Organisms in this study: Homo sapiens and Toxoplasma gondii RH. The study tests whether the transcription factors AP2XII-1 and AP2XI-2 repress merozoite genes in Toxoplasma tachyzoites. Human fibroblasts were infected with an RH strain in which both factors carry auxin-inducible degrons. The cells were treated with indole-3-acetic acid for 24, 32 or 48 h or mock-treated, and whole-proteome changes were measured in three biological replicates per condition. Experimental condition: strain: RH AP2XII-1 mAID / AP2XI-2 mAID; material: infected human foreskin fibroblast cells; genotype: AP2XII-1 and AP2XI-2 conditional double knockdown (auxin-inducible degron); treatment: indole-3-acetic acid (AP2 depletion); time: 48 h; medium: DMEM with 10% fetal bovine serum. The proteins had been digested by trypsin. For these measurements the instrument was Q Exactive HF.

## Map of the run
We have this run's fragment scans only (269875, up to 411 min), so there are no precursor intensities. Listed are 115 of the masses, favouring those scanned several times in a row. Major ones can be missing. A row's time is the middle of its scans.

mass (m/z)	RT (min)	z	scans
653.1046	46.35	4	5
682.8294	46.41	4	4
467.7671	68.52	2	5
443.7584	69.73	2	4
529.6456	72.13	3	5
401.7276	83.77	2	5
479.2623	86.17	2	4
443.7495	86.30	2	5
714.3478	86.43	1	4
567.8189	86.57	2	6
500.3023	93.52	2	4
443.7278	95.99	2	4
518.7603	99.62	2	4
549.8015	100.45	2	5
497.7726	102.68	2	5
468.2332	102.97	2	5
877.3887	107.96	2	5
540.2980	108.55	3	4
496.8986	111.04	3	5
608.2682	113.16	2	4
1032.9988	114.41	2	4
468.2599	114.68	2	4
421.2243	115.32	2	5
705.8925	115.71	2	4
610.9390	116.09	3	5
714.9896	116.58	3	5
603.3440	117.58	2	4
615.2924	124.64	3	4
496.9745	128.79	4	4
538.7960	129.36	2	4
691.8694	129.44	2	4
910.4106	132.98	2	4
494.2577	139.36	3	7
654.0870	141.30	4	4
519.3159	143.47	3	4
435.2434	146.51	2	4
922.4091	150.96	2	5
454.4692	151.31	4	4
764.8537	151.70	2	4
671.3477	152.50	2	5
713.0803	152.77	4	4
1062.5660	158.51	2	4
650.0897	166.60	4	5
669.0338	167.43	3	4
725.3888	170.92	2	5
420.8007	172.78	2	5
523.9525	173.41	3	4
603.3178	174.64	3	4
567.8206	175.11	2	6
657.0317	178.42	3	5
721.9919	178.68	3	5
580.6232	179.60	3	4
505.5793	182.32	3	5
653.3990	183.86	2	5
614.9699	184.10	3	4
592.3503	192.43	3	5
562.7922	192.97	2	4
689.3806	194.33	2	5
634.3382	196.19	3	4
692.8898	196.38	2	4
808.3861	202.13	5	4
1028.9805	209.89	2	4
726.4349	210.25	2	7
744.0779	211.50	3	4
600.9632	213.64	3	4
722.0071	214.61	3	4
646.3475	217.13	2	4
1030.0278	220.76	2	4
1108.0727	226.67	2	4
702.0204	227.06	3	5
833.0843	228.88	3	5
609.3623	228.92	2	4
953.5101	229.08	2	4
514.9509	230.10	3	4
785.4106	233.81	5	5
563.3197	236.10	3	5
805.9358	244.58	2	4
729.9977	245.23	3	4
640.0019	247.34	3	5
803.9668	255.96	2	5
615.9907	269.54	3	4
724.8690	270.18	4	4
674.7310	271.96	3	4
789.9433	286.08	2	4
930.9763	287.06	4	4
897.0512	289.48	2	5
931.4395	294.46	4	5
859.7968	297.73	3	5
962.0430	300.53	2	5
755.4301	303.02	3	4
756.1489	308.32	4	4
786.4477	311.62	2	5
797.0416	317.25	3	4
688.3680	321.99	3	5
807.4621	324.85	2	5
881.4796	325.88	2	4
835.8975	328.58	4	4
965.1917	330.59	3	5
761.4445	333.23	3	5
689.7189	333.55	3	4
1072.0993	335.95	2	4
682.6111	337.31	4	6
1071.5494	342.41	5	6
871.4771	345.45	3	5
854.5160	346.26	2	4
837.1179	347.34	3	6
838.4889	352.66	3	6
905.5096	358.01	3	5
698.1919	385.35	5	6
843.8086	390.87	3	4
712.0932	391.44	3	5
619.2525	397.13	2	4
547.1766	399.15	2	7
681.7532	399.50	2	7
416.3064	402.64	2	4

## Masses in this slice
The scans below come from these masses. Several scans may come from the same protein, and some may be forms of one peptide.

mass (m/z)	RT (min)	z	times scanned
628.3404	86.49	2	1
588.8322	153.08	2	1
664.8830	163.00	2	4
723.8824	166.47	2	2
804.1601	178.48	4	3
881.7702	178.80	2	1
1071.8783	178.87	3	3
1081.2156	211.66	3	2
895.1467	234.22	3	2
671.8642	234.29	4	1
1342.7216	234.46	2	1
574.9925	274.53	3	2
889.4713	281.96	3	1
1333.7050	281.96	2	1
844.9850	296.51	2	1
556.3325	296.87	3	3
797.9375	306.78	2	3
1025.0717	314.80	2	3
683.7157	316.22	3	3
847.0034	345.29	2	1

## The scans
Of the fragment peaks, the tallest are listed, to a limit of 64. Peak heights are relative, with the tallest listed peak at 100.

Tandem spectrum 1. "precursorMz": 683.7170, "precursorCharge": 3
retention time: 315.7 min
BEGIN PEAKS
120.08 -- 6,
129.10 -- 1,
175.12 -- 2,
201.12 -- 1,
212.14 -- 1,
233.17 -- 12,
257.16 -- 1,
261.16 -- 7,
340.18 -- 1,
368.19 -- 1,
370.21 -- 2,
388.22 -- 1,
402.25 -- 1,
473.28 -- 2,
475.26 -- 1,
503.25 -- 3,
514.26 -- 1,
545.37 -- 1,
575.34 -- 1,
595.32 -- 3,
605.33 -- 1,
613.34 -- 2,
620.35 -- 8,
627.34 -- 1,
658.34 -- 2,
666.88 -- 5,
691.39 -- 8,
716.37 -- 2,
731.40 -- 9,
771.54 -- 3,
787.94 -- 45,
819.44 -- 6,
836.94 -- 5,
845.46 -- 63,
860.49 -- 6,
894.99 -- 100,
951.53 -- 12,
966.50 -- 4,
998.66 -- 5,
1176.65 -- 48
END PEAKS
Fragment assignments: 175.12 = y1 +R, 402.25 = y3 +QV, 473.28 = y4 +A, 620.35 = y5 +F, 691.39 = y6 +A, 819.44 = y7 +Q, 1176.65 = y10 +PLF, 666.88 = y11(2+) +R, 731.40 = y12(2+) +E, 787.94 = y13(2+) +I, 845.46 = y14(2+) +D, 894.99 = y15(2+) +V, 951.53 = y16(2+) +L, 261.16 = b2 +FL, 475.26 = b4 +VD, 257.16 = y2-NH3, 836.94 = y14-NH3(2+), 233.17 = a2, 514.26 = internal-DIER, 120.08 = imm. F
Suggested sequence: FLVDIERPLFQAFAQVR
P(correct): 99%

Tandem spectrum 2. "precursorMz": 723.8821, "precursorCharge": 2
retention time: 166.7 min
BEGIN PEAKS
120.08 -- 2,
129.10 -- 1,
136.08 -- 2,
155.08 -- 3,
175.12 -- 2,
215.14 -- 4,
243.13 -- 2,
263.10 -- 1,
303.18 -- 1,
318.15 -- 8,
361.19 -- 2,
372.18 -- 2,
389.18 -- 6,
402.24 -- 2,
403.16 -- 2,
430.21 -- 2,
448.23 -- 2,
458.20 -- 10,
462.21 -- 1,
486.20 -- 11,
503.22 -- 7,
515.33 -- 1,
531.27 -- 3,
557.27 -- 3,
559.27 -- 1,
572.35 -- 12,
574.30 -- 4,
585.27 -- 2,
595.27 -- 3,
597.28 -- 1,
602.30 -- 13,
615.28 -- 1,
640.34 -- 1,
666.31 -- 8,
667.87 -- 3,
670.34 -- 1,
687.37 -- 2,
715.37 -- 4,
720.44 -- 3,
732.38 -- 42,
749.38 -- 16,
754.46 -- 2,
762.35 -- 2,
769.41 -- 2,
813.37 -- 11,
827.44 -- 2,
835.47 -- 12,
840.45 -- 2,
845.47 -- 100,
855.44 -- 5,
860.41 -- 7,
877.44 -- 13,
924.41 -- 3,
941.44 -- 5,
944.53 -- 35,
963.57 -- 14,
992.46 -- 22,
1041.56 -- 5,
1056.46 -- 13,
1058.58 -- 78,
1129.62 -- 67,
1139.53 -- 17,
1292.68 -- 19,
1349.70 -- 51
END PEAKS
Fragment assignments: 175.12 = y1 +R, 303.18 = y2 +Q, 402.24 = y3 +V, 515.33 = y4 +L, 572.35 = y5 +G, 732.38 = y6 +C[+57.0215], 845.47 = y7 +L, 944.53 = y8 +V, 1058.58 = y9 +N, 1129.62 = y10 +A, 1292.68 = y11 +Y, 1349.70 = y12 +G, 155.08 = b2 +PG, 318.15 = b3 +Y, 389.18 = b4 +A, 503.22 = b5 +N, 1041.56 = y9-NH3, 486.20 = b5-NH3, 585.27 = b6-NH3, 361.19 = a4, 430.21 = internal-VLC[+57.0215]G, 136.08 = imm. Y
Suggested sequence: PGYANVLC[+57.0215]GLVQR
P(correct): 99%

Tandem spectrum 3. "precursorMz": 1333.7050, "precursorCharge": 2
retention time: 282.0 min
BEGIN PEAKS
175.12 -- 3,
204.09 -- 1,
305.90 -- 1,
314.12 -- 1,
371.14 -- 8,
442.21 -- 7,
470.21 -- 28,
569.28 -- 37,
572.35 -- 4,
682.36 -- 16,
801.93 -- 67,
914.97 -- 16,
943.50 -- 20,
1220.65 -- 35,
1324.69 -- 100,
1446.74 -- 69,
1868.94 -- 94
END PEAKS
Fragment assignments: 175.12 = y1 +R, 572.35 = y5, 1446.74 = y13, 801.93 = y14(2+) +R, 914.97 = y16(2+) +PE, 943.50 = y17(2+) +G, 314.12 = b3 +C[+39.9949]AV, 371.14 = b4 +G, 470.21 = b5 +V, 569.28 = b6 +V, 682.36 = b7 +L, 1220.65 = b12, 1868.94 = y17-NH3, 442.21 = a5, 1324.69 = precursor-H2O(2+)
Suggested sequence: C[+39.9949]AVGVVLVGPERPGYANVLC[+57.0215]GLVQR
P(correct): 40%

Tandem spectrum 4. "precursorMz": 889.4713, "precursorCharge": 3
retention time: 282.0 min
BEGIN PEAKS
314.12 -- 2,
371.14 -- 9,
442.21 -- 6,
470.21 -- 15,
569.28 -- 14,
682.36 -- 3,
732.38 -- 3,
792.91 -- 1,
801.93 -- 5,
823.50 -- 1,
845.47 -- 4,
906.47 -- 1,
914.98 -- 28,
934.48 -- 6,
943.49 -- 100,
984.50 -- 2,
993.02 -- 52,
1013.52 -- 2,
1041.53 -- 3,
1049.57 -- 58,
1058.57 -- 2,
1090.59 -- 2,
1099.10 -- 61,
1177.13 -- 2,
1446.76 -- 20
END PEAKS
Compared with scan 2, this peptide measures about 1219.64 Da heavier. Recurring here: that scan's y6, y7 and y9.
Fragment assignments: 732.38 = y6, 845.47 = y7 +L, 1058.57 = y9 +NV, 1446.76 = y13, 801.93 = y14(2+) +R, 914.98 = y16(2+) +PE, 943.49 = y17(2+) +G, 993.02 = y18(2+) +V, 1049.57 = y19(2+) +L, 1099.10 = y20(2+) +V, 314.12 = b3 +C[+39.9949]AV, 371.14 = b4 +G, 470.21 = b5 +V, 569.28 = b6 +V, 682.36 = b7 +L, 906.47 = y16-NH3(2+), 934.48 = y17-H2O(2+), 984.50 = y18-NH3(2+), 1090.59 = y20-NH3(2+), 442.21 = a5
Suggested sequence: C[+39.9949]AVGVVLVGPERPGYANVLC[+57.0215]GLVQR
P(correct): 70%

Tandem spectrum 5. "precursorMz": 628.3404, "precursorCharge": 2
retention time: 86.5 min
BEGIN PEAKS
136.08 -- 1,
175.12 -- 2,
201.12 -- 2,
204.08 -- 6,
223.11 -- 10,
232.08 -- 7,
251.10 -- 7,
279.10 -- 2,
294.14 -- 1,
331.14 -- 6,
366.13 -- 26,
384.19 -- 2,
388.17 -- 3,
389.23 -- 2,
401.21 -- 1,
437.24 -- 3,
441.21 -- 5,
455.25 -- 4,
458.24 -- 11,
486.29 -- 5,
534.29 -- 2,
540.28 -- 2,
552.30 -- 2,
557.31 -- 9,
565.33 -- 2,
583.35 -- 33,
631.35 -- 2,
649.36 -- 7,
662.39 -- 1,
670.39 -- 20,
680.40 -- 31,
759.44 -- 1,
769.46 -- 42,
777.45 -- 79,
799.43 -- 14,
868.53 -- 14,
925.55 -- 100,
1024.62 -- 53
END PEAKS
Fragment assignments: 175.12 = y1 +R, 401.21 = y3 +PE, 458.24 = y4 +G, 557.31 = y5 +V, 670.39 = y6 +L, 769.46 = y7 +V, 868.53 = y8 +V, 925.55 = y9 +G, 1024.62 = y10 +V, 232.08 = b2 +C[+57.0215]A, 331.14 = b3 +V, 388.17 = b4 +G, 384.19 = y3-NH3, 441.21 = y4-NH3, 540.28 = y5-NH3, 204.08 = a2
Suggested sequence: C[+57.0215]AVGVVLVGPER
P(correct): 90%

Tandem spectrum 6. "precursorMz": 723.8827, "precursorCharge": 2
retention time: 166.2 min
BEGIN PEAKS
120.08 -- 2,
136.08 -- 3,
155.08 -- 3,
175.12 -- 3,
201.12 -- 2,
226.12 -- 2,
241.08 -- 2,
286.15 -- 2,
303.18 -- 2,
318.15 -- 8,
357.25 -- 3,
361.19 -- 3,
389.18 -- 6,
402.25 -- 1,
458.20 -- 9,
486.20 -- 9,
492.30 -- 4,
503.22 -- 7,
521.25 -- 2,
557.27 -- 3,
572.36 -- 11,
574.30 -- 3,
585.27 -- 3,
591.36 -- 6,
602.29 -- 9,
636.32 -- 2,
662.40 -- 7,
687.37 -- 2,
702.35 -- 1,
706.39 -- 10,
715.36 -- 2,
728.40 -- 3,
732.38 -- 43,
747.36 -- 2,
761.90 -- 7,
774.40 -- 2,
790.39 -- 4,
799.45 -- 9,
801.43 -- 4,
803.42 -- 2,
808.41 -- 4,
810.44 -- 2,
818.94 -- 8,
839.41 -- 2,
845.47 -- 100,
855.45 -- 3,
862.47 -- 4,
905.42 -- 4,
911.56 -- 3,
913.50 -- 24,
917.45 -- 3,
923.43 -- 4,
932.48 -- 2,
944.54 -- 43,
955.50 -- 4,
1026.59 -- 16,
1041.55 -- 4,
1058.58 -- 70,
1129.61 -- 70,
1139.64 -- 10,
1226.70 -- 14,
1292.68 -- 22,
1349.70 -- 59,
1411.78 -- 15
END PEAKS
Same precursor as scan 2. Recurring here: that scan's y5, y6, y7, y8, y9, y10, y11 and y12.
Fragment assignments: 175.12 = y1 +R, 303.18 = y2 +Q, 402.25 = y3 +V, 572.36 = y5 +GL, 732.38 = y6 +C[+57.0215], 845.47 = y7 +L, 944.54 = y8 +V, 1058.58 = y9 +N, 1129.61 = y10 +A, 1292.68 = y11 +Y, 1349.70 = y12 +G, 155.08 = b2 +PG, 318.15 = b3 +Y, 389.18 = b4 +A, 503.22 = b5 +N, 602.29 = b6 +V, 286.15 = y2-NH3, 1041.55 = y9-NH3, 486.20 = b5-NH3, 585.27 = b6-NH3, 361.19 = a4, 574.30 = a6, 715.36 = precursor-NH3(2+), 136.08 = imm. Y
Suggested sequence: PGYANVLC[+57.0215]GLVQR
P(correct): 99%

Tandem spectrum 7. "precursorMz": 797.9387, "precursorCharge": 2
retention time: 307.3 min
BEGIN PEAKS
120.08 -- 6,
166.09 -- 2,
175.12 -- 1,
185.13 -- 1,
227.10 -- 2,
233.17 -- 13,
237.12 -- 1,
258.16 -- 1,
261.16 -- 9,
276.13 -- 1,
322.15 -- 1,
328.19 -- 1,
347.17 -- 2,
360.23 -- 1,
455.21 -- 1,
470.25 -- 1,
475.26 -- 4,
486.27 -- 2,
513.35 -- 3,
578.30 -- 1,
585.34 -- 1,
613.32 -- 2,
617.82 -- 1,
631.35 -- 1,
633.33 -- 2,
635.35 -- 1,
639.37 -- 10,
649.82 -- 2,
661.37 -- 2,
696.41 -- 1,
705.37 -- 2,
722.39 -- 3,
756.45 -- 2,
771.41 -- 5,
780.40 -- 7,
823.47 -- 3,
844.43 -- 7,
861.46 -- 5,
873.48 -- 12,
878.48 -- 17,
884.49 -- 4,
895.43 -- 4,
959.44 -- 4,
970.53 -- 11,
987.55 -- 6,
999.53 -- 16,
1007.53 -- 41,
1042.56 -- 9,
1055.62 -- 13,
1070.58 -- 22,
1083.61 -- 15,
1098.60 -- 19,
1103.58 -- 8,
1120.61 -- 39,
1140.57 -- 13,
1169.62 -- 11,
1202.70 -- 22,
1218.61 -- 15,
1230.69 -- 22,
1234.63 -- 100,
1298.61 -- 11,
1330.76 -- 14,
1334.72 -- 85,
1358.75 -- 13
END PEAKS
Against scan 1, this peptide measures about 454.27 Da lighter. Recurring here: scan 1's b2 and b4. Moved by the same mass: scan 1's y5 to 166.09 (y1 here), y6 to 237.12 (y2 here), y10 to 722.39 (y6 here).
Fragment assignments: 166.09 = y1 +F, 237.12 = y2 +A, 722.39 = y6, 878.48 = y7 +R, 1007.53 = y8 +E, 1120.61 = y9 +I, 1334.72 = y11 +VD, 261.16 = b2 +FL, 360.23 = b3 +V, 475.26 = b4 +D, 873.48 = b7 +IER, 970.53 = b8 +P, 1083.61 = b9 +L, 1230.69 = b10 +F, 1358.75 = b11 +Q, 347.17 = y3-H2O, 705.37 = y6-NH3, 861.46 = y7-NH3, 1103.58 = y9-NH3, 1218.61 = y10-NH3, 233.17 = a2, 1055.62 = a9, 1202.70 = a10, 1330.76 = a11, 276.13 = internal-FQ, 328.19 = internal-LVD, 486.27 = internal-PLFQ, 120.08 = imm. F
Suggested sequence: FLVDIERPLFQAF
P(correct): 99%

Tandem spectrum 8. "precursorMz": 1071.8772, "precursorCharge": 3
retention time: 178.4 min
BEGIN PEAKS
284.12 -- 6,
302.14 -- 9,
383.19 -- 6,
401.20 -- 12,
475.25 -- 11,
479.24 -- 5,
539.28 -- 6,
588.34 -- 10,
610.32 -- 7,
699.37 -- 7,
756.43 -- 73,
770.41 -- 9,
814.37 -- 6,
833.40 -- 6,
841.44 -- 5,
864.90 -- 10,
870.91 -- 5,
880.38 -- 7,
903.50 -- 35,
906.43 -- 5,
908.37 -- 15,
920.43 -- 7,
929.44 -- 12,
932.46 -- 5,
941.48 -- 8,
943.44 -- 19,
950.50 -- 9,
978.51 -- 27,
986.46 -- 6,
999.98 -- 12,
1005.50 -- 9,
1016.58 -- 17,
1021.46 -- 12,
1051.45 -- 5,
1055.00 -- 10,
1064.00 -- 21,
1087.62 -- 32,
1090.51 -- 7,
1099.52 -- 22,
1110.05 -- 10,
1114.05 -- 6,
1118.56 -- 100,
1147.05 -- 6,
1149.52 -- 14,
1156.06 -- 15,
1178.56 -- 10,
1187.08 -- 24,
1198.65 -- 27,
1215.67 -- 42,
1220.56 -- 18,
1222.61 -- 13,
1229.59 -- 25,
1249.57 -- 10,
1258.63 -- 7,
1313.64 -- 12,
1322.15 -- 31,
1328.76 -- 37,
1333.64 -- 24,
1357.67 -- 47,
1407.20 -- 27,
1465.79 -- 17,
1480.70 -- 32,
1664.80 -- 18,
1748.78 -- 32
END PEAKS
Fragment assignments: 475.25 = y5, 588.34 = y6 +L, 756.43 = y8 +PA, 903.50 = y9 +F, 1016.58 = y10 +L, 1087.62 = y11 +A, 1215.67 = y12 +Q, 1328.76 = y13 +I, 1465.79 = y14 +H, 941.48 = y18(2+), 1118.56 = y22(2+), 1187.08 = y23(2+) +H, 1222.61 = y24(2+) +A, 1322.15 = y27(2+) +GAA, 1357.67 = y28(2+) +A, 1407.20 = y29(2+) +V, 302.14 = b3 +ETA, 401.20 = b4 +V, 699.37 = b8, 770.41 = b9 +A, 841.44 = b10 +A, 978.51 = b11 +H, 1748.78 = b19, 943.44 = b20(2+) +H, 999.98 = b21(2+) +I, 1064.00 = b22(2+) +Q, 1099.52 = b23(2+) +A, 1156.06 = b24(2+) +L, 1229.59 = b25(2+) +F, 1313.64 = b27(2+) +PA, 1198.65 = y12-NH3, 1110.05 = y22-NH3(2+), 1178.56 = y23-NH3(2+), 284.12 = b3-H2O, 383.19 = b4-H2O, 610.32 = b7-H2O, 1055.00 = b22-H2O(2+), 1090.51 = b23-H2O(2+), 1147.05 = b24-H2O(2+), 950.50 = a11, 539.28 = internal-PALGAE
Suggested sequence: ETAVVAGAAAHPGAEAC[+57.0215]NAHIQALFPALGAEAK
P(correct): 99%

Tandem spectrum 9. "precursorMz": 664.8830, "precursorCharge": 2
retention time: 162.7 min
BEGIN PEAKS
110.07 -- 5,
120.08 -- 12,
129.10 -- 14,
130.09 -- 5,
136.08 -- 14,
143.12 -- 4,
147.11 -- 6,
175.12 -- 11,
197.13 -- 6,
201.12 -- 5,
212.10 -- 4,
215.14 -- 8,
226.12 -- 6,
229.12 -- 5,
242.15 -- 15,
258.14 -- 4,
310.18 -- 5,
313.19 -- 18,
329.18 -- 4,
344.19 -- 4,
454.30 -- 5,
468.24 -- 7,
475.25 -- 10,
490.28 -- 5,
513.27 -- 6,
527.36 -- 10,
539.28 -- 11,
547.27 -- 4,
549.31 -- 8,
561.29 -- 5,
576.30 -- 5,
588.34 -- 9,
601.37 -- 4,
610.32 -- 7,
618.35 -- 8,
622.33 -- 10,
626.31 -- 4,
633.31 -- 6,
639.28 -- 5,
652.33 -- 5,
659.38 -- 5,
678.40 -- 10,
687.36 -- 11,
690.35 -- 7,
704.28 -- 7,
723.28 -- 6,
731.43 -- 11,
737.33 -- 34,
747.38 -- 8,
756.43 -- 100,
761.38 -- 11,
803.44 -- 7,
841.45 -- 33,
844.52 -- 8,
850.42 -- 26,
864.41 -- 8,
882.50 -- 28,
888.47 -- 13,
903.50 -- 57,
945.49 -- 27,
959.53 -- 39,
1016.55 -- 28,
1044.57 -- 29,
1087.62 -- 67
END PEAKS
Against scan 8, the neutral mass is about 1884.86 Da lighter. The peaks in common include that scan's y5, y6, y8, y9 and y11.
Fragment assignments: 147.11 = y1 +K, 475.25 = y5, 588.34 = y6 +L, 659.38 = y7 +A, 756.43 = y8 +P, 903.50 = y9 +F, 1087.62 = y11 +AL, 242.15 = b2 +IQ, 313.19 = b3 +A, 129.10 = y1-H2O, 130.09 = y1-NH3, 201.12 = y2-NH3, 329.18 = y3-H2O, 120.08 = imm. F
Suggested sequence: IQALFPALGAEAK
P(correct): 99%

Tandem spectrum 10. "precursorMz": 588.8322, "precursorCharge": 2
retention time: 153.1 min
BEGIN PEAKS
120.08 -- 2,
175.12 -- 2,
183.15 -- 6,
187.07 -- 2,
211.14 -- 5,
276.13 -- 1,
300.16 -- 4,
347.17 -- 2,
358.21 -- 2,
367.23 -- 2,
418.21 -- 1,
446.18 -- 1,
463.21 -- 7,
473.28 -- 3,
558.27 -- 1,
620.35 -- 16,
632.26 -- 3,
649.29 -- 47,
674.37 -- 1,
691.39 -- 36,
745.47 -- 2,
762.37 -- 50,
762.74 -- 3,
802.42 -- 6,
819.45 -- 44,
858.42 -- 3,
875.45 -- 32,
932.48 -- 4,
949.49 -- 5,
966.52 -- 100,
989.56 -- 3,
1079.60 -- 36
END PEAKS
Relative to scan 1, the neutral mass is about 872.48 Da lighter. The peaks in common include that scan's y1, y4, y5, y6 and y7.
Fragment assignments: 175.12 = y1 +R, 473.28 = y4 +AQV, 620.35 = y5 +F, 691.39 = y6 +A, 819.45 = y7 +Q, 966.52 = y8 +F, 1079.60 = y9 +L, 211.14 = b2 +PL, 358.21 = b3 +F, 802.42 = y7-NH3, 949.49 = y8-NH3, 183.15 = a2, 276.13 = internal-FQ, 347.17 = internal-FQA, 418.21 = internal-QAFA, 120.08 = imm. F
Suggested sequence: PLFQAFAQVR
P(correct): 99%

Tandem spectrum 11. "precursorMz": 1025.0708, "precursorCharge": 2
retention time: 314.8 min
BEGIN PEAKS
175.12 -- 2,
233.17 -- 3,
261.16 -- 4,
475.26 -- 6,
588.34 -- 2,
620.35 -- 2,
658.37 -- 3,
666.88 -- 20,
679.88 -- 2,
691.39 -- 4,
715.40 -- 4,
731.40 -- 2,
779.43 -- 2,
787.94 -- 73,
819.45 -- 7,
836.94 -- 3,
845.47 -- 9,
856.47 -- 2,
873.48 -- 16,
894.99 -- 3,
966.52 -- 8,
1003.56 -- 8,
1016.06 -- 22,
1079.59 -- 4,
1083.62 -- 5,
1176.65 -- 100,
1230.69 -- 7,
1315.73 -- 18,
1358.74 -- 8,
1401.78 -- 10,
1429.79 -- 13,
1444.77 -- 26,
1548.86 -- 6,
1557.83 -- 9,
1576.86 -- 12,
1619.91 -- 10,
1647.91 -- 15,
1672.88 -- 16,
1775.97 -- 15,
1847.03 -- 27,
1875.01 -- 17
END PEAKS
Same neutral mass as scan 1, in a different charge state. The peaks in common include that scan's y6, y7, y10, y11(2+), y12(2+), y13(2+), y14(2+) and y15(2+).
Fragment assignments: 175.12 = y1 +R, 620.35 = y5, 691.39 = y6 +A, 819.45 = y7 +Q, 966.52 = y8 +F, 1079.59 = y9 +L, 1176.65 = y10 +P, 666.88 = y11(2+) +R, 731.40 = y12(2+) +E, 787.94 = y13(2+) +I, 845.47 = y14(2+) +D, 894.99 = y15(2+) +V, 261.16 = b2 +FL, 475.26 = b4 +VD, 588.34 = b5 +I, 873.48 = b7 +ER, 1083.62 = b9 +PL, 1230.69 = b10 +F, 1358.74 = b11 +Q, 679.88 = b11(2+), 1429.79 = b12 +A, 715.40 = b12(2+), 1576.86 = b13 +F, 1647.91 = b14 +A, 1775.97 = b15 +Q, 1875.01 = b16 +V, 1315.73 = y11-NH3, 658.37 = y11-NH3(2+), 1444.77 = y12-NH3, 1557.83 = y13-NH3, 779.43 = y13-NH3(2+), 1672.88 = y14-NH3, 836.94 = y14-NH3(2+), 856.47 = b7-NH3, 233.17 = a2, 1548.86 = a13, 1619.91 = a14, 1847.03 = a16, 1016.06 = precursor-H2O(2+)
Suggested sequence: FLVDIERPLFQAFAQVR
P(correct): 99%

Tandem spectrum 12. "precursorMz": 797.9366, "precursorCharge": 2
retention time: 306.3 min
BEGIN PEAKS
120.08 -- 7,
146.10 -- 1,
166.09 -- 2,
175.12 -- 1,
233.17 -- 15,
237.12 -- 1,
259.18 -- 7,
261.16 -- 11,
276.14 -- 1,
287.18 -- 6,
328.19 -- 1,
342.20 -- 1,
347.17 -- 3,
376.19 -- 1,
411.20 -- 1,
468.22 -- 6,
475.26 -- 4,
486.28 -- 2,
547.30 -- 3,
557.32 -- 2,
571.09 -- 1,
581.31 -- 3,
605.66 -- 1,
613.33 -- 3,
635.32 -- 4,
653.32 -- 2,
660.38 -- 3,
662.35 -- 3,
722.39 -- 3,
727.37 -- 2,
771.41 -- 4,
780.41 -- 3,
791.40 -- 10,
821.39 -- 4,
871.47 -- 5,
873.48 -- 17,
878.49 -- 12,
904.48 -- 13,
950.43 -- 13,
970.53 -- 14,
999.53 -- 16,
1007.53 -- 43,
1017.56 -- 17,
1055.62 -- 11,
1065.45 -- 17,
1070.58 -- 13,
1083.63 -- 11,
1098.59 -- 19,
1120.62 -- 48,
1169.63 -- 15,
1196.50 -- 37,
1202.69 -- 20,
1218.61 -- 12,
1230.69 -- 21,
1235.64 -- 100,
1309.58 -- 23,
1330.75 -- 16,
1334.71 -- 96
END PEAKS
The same precursor as scan 7. The peaks in common include scan 7's b10, y1, y2, y6, y7, y8, y9 and y11.
Fragment assignments: 166.09 = y1 +F, 237.12 = y2 +A, 722.39 = y6, 878.49 = y7 +R, 1007.53 = y8 +E, 1120.62 = y9 +I, 1235.64 = y10 +D, 1334.71 = y11 +V, 261.16 = b2 +FL, 475.26 = b4 +VD, 873.48 = b7 +IER, 970.53 = b8 +P, 1083.63 = b9 +L, 1230.69 = b10 +F, 347.17 = y3-H2O, 1218.61 = y10-NH3, 233.17 = a2, 1202.69 = a10, 276.14 = internal-FQ, 328.19 = internal-LVD, 486.28 = internal-PLFQ, 120.08 = imm. F
Suggested sequence: FLVDIERPLFQAF
P(correct): 99%

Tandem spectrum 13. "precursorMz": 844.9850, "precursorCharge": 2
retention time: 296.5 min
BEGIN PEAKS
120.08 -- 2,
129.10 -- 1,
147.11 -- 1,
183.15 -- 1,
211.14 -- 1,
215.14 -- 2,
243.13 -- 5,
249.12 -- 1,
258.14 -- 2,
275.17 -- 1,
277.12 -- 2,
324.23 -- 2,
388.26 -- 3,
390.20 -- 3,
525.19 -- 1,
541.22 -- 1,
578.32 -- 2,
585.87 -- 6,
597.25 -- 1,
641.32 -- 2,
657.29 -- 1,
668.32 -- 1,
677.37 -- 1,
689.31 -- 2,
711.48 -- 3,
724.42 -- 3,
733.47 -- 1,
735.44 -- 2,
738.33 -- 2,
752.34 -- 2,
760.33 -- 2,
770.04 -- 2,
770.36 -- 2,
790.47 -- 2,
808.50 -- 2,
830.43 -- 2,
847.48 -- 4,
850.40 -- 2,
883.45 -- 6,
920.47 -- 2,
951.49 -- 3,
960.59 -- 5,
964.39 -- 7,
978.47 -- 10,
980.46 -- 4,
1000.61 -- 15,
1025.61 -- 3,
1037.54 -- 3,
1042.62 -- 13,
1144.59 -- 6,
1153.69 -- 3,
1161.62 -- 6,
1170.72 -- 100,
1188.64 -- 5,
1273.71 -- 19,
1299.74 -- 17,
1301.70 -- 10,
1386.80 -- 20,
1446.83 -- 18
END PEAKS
Fragment assignments: no assignments
Suggested sequence: no confident match

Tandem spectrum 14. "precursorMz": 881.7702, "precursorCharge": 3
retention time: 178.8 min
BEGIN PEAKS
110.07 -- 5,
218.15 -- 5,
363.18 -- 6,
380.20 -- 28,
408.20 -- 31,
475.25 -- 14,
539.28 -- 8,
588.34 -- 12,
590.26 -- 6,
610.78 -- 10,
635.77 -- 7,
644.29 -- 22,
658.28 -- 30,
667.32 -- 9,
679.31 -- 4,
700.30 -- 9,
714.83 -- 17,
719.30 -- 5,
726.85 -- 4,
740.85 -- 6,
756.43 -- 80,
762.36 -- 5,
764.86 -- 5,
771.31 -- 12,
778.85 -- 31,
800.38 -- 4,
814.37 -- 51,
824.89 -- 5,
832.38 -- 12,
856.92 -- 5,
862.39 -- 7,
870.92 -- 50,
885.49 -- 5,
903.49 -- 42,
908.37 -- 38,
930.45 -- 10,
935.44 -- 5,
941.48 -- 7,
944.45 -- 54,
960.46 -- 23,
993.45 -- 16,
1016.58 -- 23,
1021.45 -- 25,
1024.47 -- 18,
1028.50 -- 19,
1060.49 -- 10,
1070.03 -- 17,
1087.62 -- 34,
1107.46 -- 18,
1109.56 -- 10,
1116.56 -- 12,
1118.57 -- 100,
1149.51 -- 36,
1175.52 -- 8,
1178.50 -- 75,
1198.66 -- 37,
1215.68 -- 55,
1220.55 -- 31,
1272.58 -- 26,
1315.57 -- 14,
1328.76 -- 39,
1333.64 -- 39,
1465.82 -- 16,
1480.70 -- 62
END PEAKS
Compared with scan 8, the neutral mass is about 570.32 Da lighter. Shared peaks include scan 8's y9, y10, y11, y12, y13, y14, y18(2+) and y22(2+). Shifted by that mass, divided by the ion's charge: scan 8's b20(2+) to 658.28 (b14(2+) here), b21(2+) to 714.83 (b15(2+) here), b22(2+) to 778.85 (b16(2+) here), b23(2+) to 814.37 (b17(2+) here), b24(2+) to 870.92 (b18(2+) here).
Fragment assignments: 218.15 = y2 +AK, 475.25 = y5 +GAE, 588.34 = y6 +L, 756.43 = y8 +PA, 903.49 = y9 +F, 1016.58 = y10 +L, 1087.62 = y11 +A, 1215.68 = y12 +Q, 1328.76 = y13 +I, 1465.82 = y14 +H, 941.48 = y18(2+), 1070.03 = y21(2+) +GAE, 1118.57 = y22(2+) +P, 408.20 = b5, 762.36 = b9, 1107.46 = b12 +AC[+57.0215]N, 1178.50 = b13 +A, 1315.57 = b14 +H, 658.28 = b14(2+), 714.83 = b15(2+) +I, 778.85 = b16(2+) +Q, 814.37 = b17(2+) +A, 870.92 = b18(2+) +L, 944.45 = b19(2+) +F, 1028.50 = b21(2+) +PA, 1198.66 = y12-NH3, 1109.56 = y22-H2O(2+), 935.44 = b19-H2O(2+), 380.20 = a5, 363.18 = internal-AHPG, 539.28 = internal-PALGAE, 110.07 = imm. H
Suggested sequence: GAAAHPGAEAC[+57.0215]NAHIQALFPALGAEAK
P(correct): 90%

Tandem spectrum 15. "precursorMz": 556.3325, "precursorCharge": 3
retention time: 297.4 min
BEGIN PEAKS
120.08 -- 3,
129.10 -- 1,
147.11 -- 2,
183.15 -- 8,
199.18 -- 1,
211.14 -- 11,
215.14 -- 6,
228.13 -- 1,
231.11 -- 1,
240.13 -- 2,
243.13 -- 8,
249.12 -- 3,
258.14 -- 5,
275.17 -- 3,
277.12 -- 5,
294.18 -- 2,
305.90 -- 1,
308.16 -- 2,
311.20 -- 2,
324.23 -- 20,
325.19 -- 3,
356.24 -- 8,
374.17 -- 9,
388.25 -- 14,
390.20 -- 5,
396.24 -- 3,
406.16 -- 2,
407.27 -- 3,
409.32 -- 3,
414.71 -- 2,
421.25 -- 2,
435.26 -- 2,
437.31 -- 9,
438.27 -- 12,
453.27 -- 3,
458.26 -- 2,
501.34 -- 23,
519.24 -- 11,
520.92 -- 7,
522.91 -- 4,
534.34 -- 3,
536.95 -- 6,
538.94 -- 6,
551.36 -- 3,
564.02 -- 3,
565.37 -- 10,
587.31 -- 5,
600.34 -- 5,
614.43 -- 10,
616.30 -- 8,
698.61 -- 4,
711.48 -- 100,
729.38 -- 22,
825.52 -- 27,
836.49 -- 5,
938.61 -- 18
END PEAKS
Fragment assignments: 147.11 = y1 +K, 275.17 = y2 +Q, 388.25 = y3 +L, 501.34 = y4 +L, 614.43 = y5 +L, 711.48 = y6 +P, 356.24 = y6(2+), 825.52 = y7 +N, 938.61 = y8 +L, 243.13 = b2 +LE, 390.20 = b3 +F, 519.24 = b4 +E, 616.30 = b5 +P, 729.38 = b6 +L, 129.10 = y1-H2O, 258.14 = y2-NH3, 215.14 = a2, 183.15 = internal-PL-CO, 211.14 = internal-PL, 228.13 = internal-LN, 249.12 = internal-EF-CO, 277.12 = internal-EF, 324.23 = internal-PLL, 325.19 = internal-LNP, 374.17 = internal-FEP, 406.16 = internal-EFE, 437.31 = internal-PLLL, 453.27 = internal-EPLL, 565.37 = internal-PLLLQ, 120.08 = imm. F
Suggested sequence: LEFEPLLNPLLLQK
P(correct): 99%

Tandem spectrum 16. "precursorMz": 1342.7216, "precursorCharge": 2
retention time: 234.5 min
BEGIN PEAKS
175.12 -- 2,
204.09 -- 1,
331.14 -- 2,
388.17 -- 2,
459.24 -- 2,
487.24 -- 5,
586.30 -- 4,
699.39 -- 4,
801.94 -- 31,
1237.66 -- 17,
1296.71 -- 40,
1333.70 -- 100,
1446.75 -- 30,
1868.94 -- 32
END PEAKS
Fragment assignments: 175.12 = y1 +R, 1446.75 = y13, 801.94 = y14(2+) +R, 331.14 = b3 +C[+57.0215]AV, 388.17 = b4 +G, 487.24 = b5 +V, 586.30 = b6 +V, 699.39 = b7 +L, 1868.94 = y17-NH3, 459.24 = a5, 1333.70 = precursor-NH3(2+)
Suggested sequence: C[+57.0215]AVGVVLVGPERPGYANVLC[+57.0215]GLVQR isolated at M+1
P(correct): 90%

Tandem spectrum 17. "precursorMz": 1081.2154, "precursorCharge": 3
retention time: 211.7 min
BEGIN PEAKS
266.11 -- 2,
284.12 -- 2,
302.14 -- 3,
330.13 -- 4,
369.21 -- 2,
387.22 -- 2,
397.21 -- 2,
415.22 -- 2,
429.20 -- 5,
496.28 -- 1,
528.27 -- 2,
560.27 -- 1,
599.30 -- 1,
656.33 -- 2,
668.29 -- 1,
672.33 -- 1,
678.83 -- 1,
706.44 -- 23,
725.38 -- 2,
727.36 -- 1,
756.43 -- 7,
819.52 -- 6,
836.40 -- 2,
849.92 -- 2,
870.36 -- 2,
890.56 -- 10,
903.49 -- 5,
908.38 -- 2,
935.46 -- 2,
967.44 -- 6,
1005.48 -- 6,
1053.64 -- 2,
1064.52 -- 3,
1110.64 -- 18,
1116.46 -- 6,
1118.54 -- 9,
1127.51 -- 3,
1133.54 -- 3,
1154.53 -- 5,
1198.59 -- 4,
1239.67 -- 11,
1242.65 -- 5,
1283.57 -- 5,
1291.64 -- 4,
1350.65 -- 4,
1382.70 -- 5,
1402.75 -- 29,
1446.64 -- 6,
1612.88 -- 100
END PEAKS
Fragment assignments: 756.43 = y8, 903.49 = y9 +F, 330.13 = b3 +[+27.9949]-ETA, 429.20 = b4 +V, 528.27 = b5 +V, 599.30 = b6 +A, 656.33 = b7 +G, 727.36 = b8 +A, 302.14 = a3
Suggested sequence: [+27.9949]-ETAVVAGAAAHPGAEAC[+57.0215]NAHIQALFPALGAEAK
P(correct): 30%

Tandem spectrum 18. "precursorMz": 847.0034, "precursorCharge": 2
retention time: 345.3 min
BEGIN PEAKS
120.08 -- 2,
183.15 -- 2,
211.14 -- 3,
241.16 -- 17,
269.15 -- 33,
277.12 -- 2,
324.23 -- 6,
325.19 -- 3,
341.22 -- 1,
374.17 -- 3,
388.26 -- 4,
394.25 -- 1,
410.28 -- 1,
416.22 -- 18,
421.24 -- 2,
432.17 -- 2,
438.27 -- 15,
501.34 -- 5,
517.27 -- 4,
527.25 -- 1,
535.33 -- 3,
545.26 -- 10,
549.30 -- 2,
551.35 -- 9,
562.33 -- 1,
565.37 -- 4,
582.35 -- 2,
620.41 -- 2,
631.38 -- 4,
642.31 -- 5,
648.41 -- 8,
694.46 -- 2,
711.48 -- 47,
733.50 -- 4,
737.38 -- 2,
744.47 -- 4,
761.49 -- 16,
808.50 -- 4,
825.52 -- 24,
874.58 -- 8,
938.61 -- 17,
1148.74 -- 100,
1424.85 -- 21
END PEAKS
Relative to scan 15, this peptide measures about 26.02 Da heavier. Shared peaks include that scan's y3, y4, y6, y7 and y8. Moved by the same mass: that scan's b2 to 269.15, b3 to 416.22, b4 to 545.26, b5 to 642.31.
Fragment assignments: 388.26 = y3 +LQK, 501.34 = y4 +L, 711.48 = y6 +PL, 825.52 = y7 +N, 938.61 = y8 +L, 1148.74 = y10 +PL, 1424.85 = y12 +FE, 269.15 = b2 +[+26.0157]-LE, 416.22 = b3 +F, 545.26 = b4 +E, 642.31 = b5 +P, 694.46 = y6-NH3, 808.50 = y7-NH3, 527.25 = b4-H2O, 737.38 = b6-H2O, 241.16 = a2, 517.27 = a4, 183.15 = internal-PL-CO, 211.14 = internal-PL, 277.12 = internal-EF, 324.23 = internal-PLL, 325.19 = internal-LNP, 341.22 = internal-LLN, 374.17 = internal-FEP, 438.27 = internal-PLLN, 535.33 = internal-PLLNP, 565.37 = internal-PLLLQ, 648.41 = internal-PLLNPL, 120.08 = imm. F
Suggested sequence: [+26.0157]-LEFEPLLNPLLLQK
P(correct): 85%

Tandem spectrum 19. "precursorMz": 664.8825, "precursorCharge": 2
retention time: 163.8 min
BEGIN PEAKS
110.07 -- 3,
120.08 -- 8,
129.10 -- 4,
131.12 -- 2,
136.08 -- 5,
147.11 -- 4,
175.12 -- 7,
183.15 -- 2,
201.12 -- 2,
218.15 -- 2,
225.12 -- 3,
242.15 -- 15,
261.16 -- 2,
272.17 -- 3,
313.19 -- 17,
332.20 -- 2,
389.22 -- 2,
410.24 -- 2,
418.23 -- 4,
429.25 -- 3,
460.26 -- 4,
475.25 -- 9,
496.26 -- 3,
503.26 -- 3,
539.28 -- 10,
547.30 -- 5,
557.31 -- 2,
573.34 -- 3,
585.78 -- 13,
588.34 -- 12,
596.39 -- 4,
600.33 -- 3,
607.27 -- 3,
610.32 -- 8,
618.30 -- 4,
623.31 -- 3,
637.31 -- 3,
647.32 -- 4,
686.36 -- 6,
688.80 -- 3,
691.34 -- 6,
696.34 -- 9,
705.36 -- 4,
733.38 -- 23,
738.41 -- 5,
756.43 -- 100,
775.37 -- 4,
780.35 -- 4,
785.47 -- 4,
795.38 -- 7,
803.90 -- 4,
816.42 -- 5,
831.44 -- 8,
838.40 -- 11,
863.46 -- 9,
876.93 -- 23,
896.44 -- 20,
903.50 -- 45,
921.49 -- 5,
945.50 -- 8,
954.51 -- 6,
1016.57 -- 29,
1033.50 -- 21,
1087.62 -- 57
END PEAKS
The same precursor as scan 9. The peaks in common include that scan's b2, b3, y1, y5, y6, y8, y9 and y11.
Fragment assignments: 147.11 = y1 +K, 218.15 = y2 +A, 418.23 = y4 +AE, 475.25 = y5 +G, 588.34 = y6 +L, 756.43 = y8 +PA, 903.50 = y9 +F, 1016.57 = y10 +L, 1087.62 = y11 +A, 242.15 = b2 +IQ, 313.19 = b3 +A, 573.34 = b5 +LF, 129.10 = y1-H2O, 201.12 = y2-NH3, 738.41 = y8-H2O, 225.12 = b2-NH3, 261.16 = internal-LF, 332.20 = internal-ALF, 410.24 = internal-PALGA, 429.25 = internal-ALFP, 460.26 = internal-QALF, 539.28 = internal-PALGAE, 120.08 = imm. F
Suggested sequence: IQALFPALGAEAK
P(correct): 99%

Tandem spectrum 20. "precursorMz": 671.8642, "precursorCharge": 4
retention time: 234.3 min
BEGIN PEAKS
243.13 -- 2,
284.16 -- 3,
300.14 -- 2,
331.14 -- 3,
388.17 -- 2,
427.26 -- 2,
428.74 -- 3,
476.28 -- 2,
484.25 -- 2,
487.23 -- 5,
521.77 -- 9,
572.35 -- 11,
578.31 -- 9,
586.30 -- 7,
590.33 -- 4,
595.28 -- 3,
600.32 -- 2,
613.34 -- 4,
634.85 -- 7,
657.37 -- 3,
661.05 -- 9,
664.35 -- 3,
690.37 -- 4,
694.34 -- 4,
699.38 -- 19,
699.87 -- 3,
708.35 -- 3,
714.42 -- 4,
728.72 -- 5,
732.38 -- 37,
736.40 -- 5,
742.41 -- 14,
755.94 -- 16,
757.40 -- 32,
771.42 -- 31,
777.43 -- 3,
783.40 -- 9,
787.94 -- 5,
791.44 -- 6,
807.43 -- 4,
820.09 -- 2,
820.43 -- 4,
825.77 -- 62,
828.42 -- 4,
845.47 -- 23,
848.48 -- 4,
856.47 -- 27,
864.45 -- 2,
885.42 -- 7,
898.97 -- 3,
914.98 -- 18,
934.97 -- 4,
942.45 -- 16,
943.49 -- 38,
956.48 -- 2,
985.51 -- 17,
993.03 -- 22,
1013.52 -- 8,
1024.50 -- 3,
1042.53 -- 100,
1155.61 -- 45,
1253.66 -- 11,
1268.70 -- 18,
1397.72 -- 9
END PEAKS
Fragment assignments: 572.35 = y5, 732.38 = y6 +C[+57.0215], 845.47 = y7 +L, 914.98 = y16(2+), 943.49 = y17(2+) +G, 993.03 = y18(2+) +V, 331.14 = b3 +C[+57.0215]AV, 388.17 = b4 +G, 487.23 = b5 +V, 586.30 = b6 +V, 699.38 = b7 +L, 934.97 = y17-NH3(2+)
Suggested sequence: C[+57.0215]AVGVVLVGPERPGYANVLC[+57.0215]GLVQR isolated at M+1
P(correct): 90%

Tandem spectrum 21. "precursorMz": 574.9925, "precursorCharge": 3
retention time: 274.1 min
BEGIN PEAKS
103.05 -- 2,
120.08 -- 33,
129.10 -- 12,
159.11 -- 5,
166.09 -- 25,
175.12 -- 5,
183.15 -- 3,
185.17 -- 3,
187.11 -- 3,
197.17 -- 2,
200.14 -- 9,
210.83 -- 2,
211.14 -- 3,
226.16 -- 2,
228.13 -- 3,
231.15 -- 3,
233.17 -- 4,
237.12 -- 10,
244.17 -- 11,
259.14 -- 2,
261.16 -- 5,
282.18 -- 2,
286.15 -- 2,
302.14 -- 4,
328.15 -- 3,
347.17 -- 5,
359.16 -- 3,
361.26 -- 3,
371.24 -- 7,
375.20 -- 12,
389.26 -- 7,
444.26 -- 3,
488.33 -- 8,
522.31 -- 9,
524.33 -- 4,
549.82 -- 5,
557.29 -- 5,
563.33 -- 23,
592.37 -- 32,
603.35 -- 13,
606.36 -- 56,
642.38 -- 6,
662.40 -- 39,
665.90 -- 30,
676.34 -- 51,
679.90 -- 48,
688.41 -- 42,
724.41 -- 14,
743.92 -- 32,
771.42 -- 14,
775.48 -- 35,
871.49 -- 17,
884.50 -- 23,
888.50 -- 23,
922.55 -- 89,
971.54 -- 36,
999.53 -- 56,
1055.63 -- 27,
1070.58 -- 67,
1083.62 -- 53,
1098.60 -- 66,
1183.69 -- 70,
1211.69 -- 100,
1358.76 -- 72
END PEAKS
Against scan 7, this peptide measures about 128.09 Da heavier. The peaks in common include that scan's y1 and y2. Shifted by that mass: scan 7's b2 to 389.26 (b3 here), b3 to 488.33 (b4 here), b4 to 603.35 (b5 here).
Fragment assignments: 166.09 = y1 +F, 237.12 = y2 +A, 724.41 = y12(2+), 389.26 = b3 +KFL, 488.33 = b4 +V, 603.35 = b5 +D, 549.82 = b9(2+), 606.36 = b10(2+) +L, 679.90 = b11(2+) +F, 743.92 = b12(2+) +Q, 347.17 = y3-H2O, 259.14 = b2-NH3, 371.24 = b3-H2O, 361.26 = a3, 120.08 = imm. F
Suggested sequence: KFLVDIERPLFQAF
P(correct): 99%

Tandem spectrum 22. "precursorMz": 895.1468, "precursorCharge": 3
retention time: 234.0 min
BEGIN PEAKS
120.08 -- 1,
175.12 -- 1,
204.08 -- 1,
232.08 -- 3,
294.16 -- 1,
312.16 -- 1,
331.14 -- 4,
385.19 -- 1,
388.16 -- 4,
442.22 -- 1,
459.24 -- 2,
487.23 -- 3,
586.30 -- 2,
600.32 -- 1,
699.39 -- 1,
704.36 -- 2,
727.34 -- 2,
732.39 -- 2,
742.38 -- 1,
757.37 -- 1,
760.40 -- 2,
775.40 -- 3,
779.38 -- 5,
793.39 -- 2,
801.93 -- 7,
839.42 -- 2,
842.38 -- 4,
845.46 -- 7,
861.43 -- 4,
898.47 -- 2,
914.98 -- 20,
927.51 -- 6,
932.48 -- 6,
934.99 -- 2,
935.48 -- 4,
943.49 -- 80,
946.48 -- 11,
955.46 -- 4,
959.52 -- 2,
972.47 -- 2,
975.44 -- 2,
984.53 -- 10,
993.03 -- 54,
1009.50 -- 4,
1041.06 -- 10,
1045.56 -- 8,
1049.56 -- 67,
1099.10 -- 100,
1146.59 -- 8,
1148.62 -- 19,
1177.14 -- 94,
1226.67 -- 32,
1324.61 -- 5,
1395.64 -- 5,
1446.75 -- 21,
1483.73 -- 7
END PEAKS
Compared with scan 5, this peptide measures about 1427.75 Da heavier. The peaks in common include scan 5's b2, b3, b4 and y1.
Fragment assignments: 175.12 = y1 +R, 732.39 = y6, 1446.75 = y13, 801.93 = y14(2+) +R, 914.98 = y16(2+) +PE, 943.49 = y17(2+) +G, 993.03 = y18(2+) +V, 1049.56 = y19(2+) +L, 1099.10 = y20(2+) +V, 1148.62 = y21(2+) +V, 1177.14 = y22(2+) +G, 1226.67 = y23(2+) +V, 232.08 = b2 +C[+57.0215]A, 331.14 = b3 +V, 388.16 = b4 +G, 487.23 = b5 +V, 586.30 = b6 +V, 699.39 = b7 +L, 927.51 = y8-NH3, 1041.06 = y19-NH3(2+), 204.08 = a2, 459.24 = a5
Suggested sequence: C[+57.0215]AVGVVLVGPERPGYANVLC[+57.0215]GLVQR
P(correct): 99%

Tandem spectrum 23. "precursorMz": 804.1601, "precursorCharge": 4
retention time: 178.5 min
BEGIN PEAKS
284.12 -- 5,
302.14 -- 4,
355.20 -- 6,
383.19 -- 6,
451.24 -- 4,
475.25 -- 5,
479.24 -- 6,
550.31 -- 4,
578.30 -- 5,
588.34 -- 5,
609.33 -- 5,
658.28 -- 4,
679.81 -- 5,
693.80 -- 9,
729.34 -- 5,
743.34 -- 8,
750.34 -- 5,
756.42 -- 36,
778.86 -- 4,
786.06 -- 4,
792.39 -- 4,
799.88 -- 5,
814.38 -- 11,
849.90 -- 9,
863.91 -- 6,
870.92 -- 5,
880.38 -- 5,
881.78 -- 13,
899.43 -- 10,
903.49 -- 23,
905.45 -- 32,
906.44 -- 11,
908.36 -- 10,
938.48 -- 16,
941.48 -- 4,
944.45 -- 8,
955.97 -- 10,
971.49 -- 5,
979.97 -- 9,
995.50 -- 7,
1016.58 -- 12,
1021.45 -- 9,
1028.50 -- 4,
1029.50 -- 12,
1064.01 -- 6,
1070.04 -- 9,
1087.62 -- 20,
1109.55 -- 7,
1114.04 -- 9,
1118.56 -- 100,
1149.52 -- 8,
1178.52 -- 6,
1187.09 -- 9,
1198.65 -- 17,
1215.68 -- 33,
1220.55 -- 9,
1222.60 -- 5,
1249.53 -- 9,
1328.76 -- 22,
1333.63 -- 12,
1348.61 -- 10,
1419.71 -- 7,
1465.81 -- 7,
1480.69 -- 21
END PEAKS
The same neutral mass as scan 8, in a different charge state and at about the same time. Recurring here: scan 8's y11, y12, y13, y14, y18(2+), y22(2+), y23(2+) and y24(2+).
Fragment assignments: 475.25 = y5, 588.34 = y6 +L, 756.42 = y8 +PA, 903.49 = y9 +F, 1016.58 = y10 +L, 1087.62 = y11 +A, 1215.68 = y12 +Q, 1328.76 = y13 +I, 1465.81 = y14 +H, 941.48 = y18(2+), 1070.04 = y21(2+) +GAE, 1118.56 = y22(2+) +P, 1187.09 = y23(2+) +H, 1222.60 = y24(2+) +A, 881.78 = y27(3+) +GAA, 905.45 = y28(3+) +A, 938.48 = y29(3+) +V, 971.49 = y30(3+) +V, 302.14 = b3 +ETA, 1064.01 = b22(2+), 1198.65 = y12-NH3, 1109.55 = y22-H2O(2+), 284.12 = b3-H2O, 383.19 = b4-H2O
Suggested sequence: ETAVVAGAAAHPGAEAC[+57.0215]NAHIQALFPALGAEAK
P(correct): 99%

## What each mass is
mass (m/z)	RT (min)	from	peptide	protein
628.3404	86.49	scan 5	C[+57.0215]AVGVVLVGPER	Pyrophosphate--fructose 6-phosphate 1-phosphotransferase (B9Q857)
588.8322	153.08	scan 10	PLFQAFAQVR	Pyrophosphate--fructose 6-phosphate 1-phosphotransferase (B9Q857)
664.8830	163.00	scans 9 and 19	IQALFPALGAEAK	Pyrophosphate--fructose 6-phosphate 1-phosphotransferase (B9Q857)
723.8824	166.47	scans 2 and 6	PGYANVLC[+57.0215]GLVQR	Pyrophosphate--fructose 6-phosphate 1-phosphotransferase (B9Q857)
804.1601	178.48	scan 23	ETAVVAGAAAHPGAEAC[+57.0215]NAHIQALFPALGAEAK	Pyrophosphate--fructose 6-phosphate 1-phosphotransferase (B9Q857)
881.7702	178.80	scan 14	GAAAHPGAEAC[+57.0215]NAHIQALFPALGAEAK	Pyrophosphate--fructose 6-phosphate 1-phosphotransferase (B9Q857)
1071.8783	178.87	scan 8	ETAVVAGAAAHPGAEAC[+57.0215]NAHIQALFPALGAEAK	Pyrophosphate--fructose 6-phosphate 1-phosphotransferase (B9Q857)
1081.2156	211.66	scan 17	[+27.9949]-ETAVVAGAAAHPGAEAC[+57.0215]NAHIQALFPALGAEAK (only a guess)	Pyrophosphate--fructose 6-phosphate 1-phosphotransferase (B9Q857), if the peptide is right
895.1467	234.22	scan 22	C[+57.0215]AVGVVLVGPERPGYANVLC[+57.0215]GLVQR	Pyrophosphate--fructose 6-phosphate 1-phosphotransferase (B9Q857)
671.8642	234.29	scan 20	C[+57.0215]AVGVVLVGPERPGYANVLC[+57.0215]GLVQR isolated at M+1	Pyrophosphate--fructose 6-phosphate 1-phosphotransferase (B9Q857)
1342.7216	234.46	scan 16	C[+57.0215]AVGVVLVGPERPGYANVLC[+57.0215]GLVQR isolated at M+1	Pyrophosphate--fructose 6-phosphate 1-phosphotransferase (B9Q857)
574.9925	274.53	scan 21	KFLVDIERPLFQAF	Pyrophosphate--fructose 6-phosphate 1-phosphotransferase (B9Q857)
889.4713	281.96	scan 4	C[+39.9949]AVGVVLVGPERPGYANVLC[+57.0215]GLVQR (uncertain)	Pyrophosphate--fructose 6-phosphate 1-phosphotransferase (B9Q857), if the peptide is right
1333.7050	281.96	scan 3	C[+39.9949]AVGVVLVGPERPGYANVLC[+57.0215]GLVQR (only a guess)	Pyrophosphate--fructose 6-phosphate 1-phosphotransferase (B9Q857), if the peptide is right
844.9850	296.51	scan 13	unknown	-
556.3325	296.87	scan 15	LEFEPLLNPLLLQK	Pyrophosphate--fructose 6-phosphate 1-phosphotransferase (B9Q857)
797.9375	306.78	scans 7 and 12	FLVDIERPLFQAF	Pyrophosphate--fructose 6-phosphate 1-phosphotransferase (B9Q857)
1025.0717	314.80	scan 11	FLVDIERPLFQAFAQVR	Pyrophosphate--fructose 6-phosphate 1-phosphotransferase (B9Q857)
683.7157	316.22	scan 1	FLVDIERPLFQAFAQVR	Pyrophosphate--fructose 6-phosphate 1-phosphotransferase (B9Q857)
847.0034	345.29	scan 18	[+26.0157]-LEFEPLLNPLLLQK	Pyrophosphate--fructose 6-phosphate 1-phosphotransferase (B9Q857)

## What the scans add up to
- Scans 1, 2, 5, 6, 7, 8, 9, 10, 11, 12, 14, 15, 16, 18, 19, 20, 21, 22 and 23: 11 peptides of Pyrophosphate--fructose 6-phosphate 1-phosphotransferase (BN1205_067980, B9Q857, Toxoplasma gondii). These scans cover residues 542-559, 610-656 and 675-699 of its 1225 residues. Scans 3, 4 and 17 may belong here too.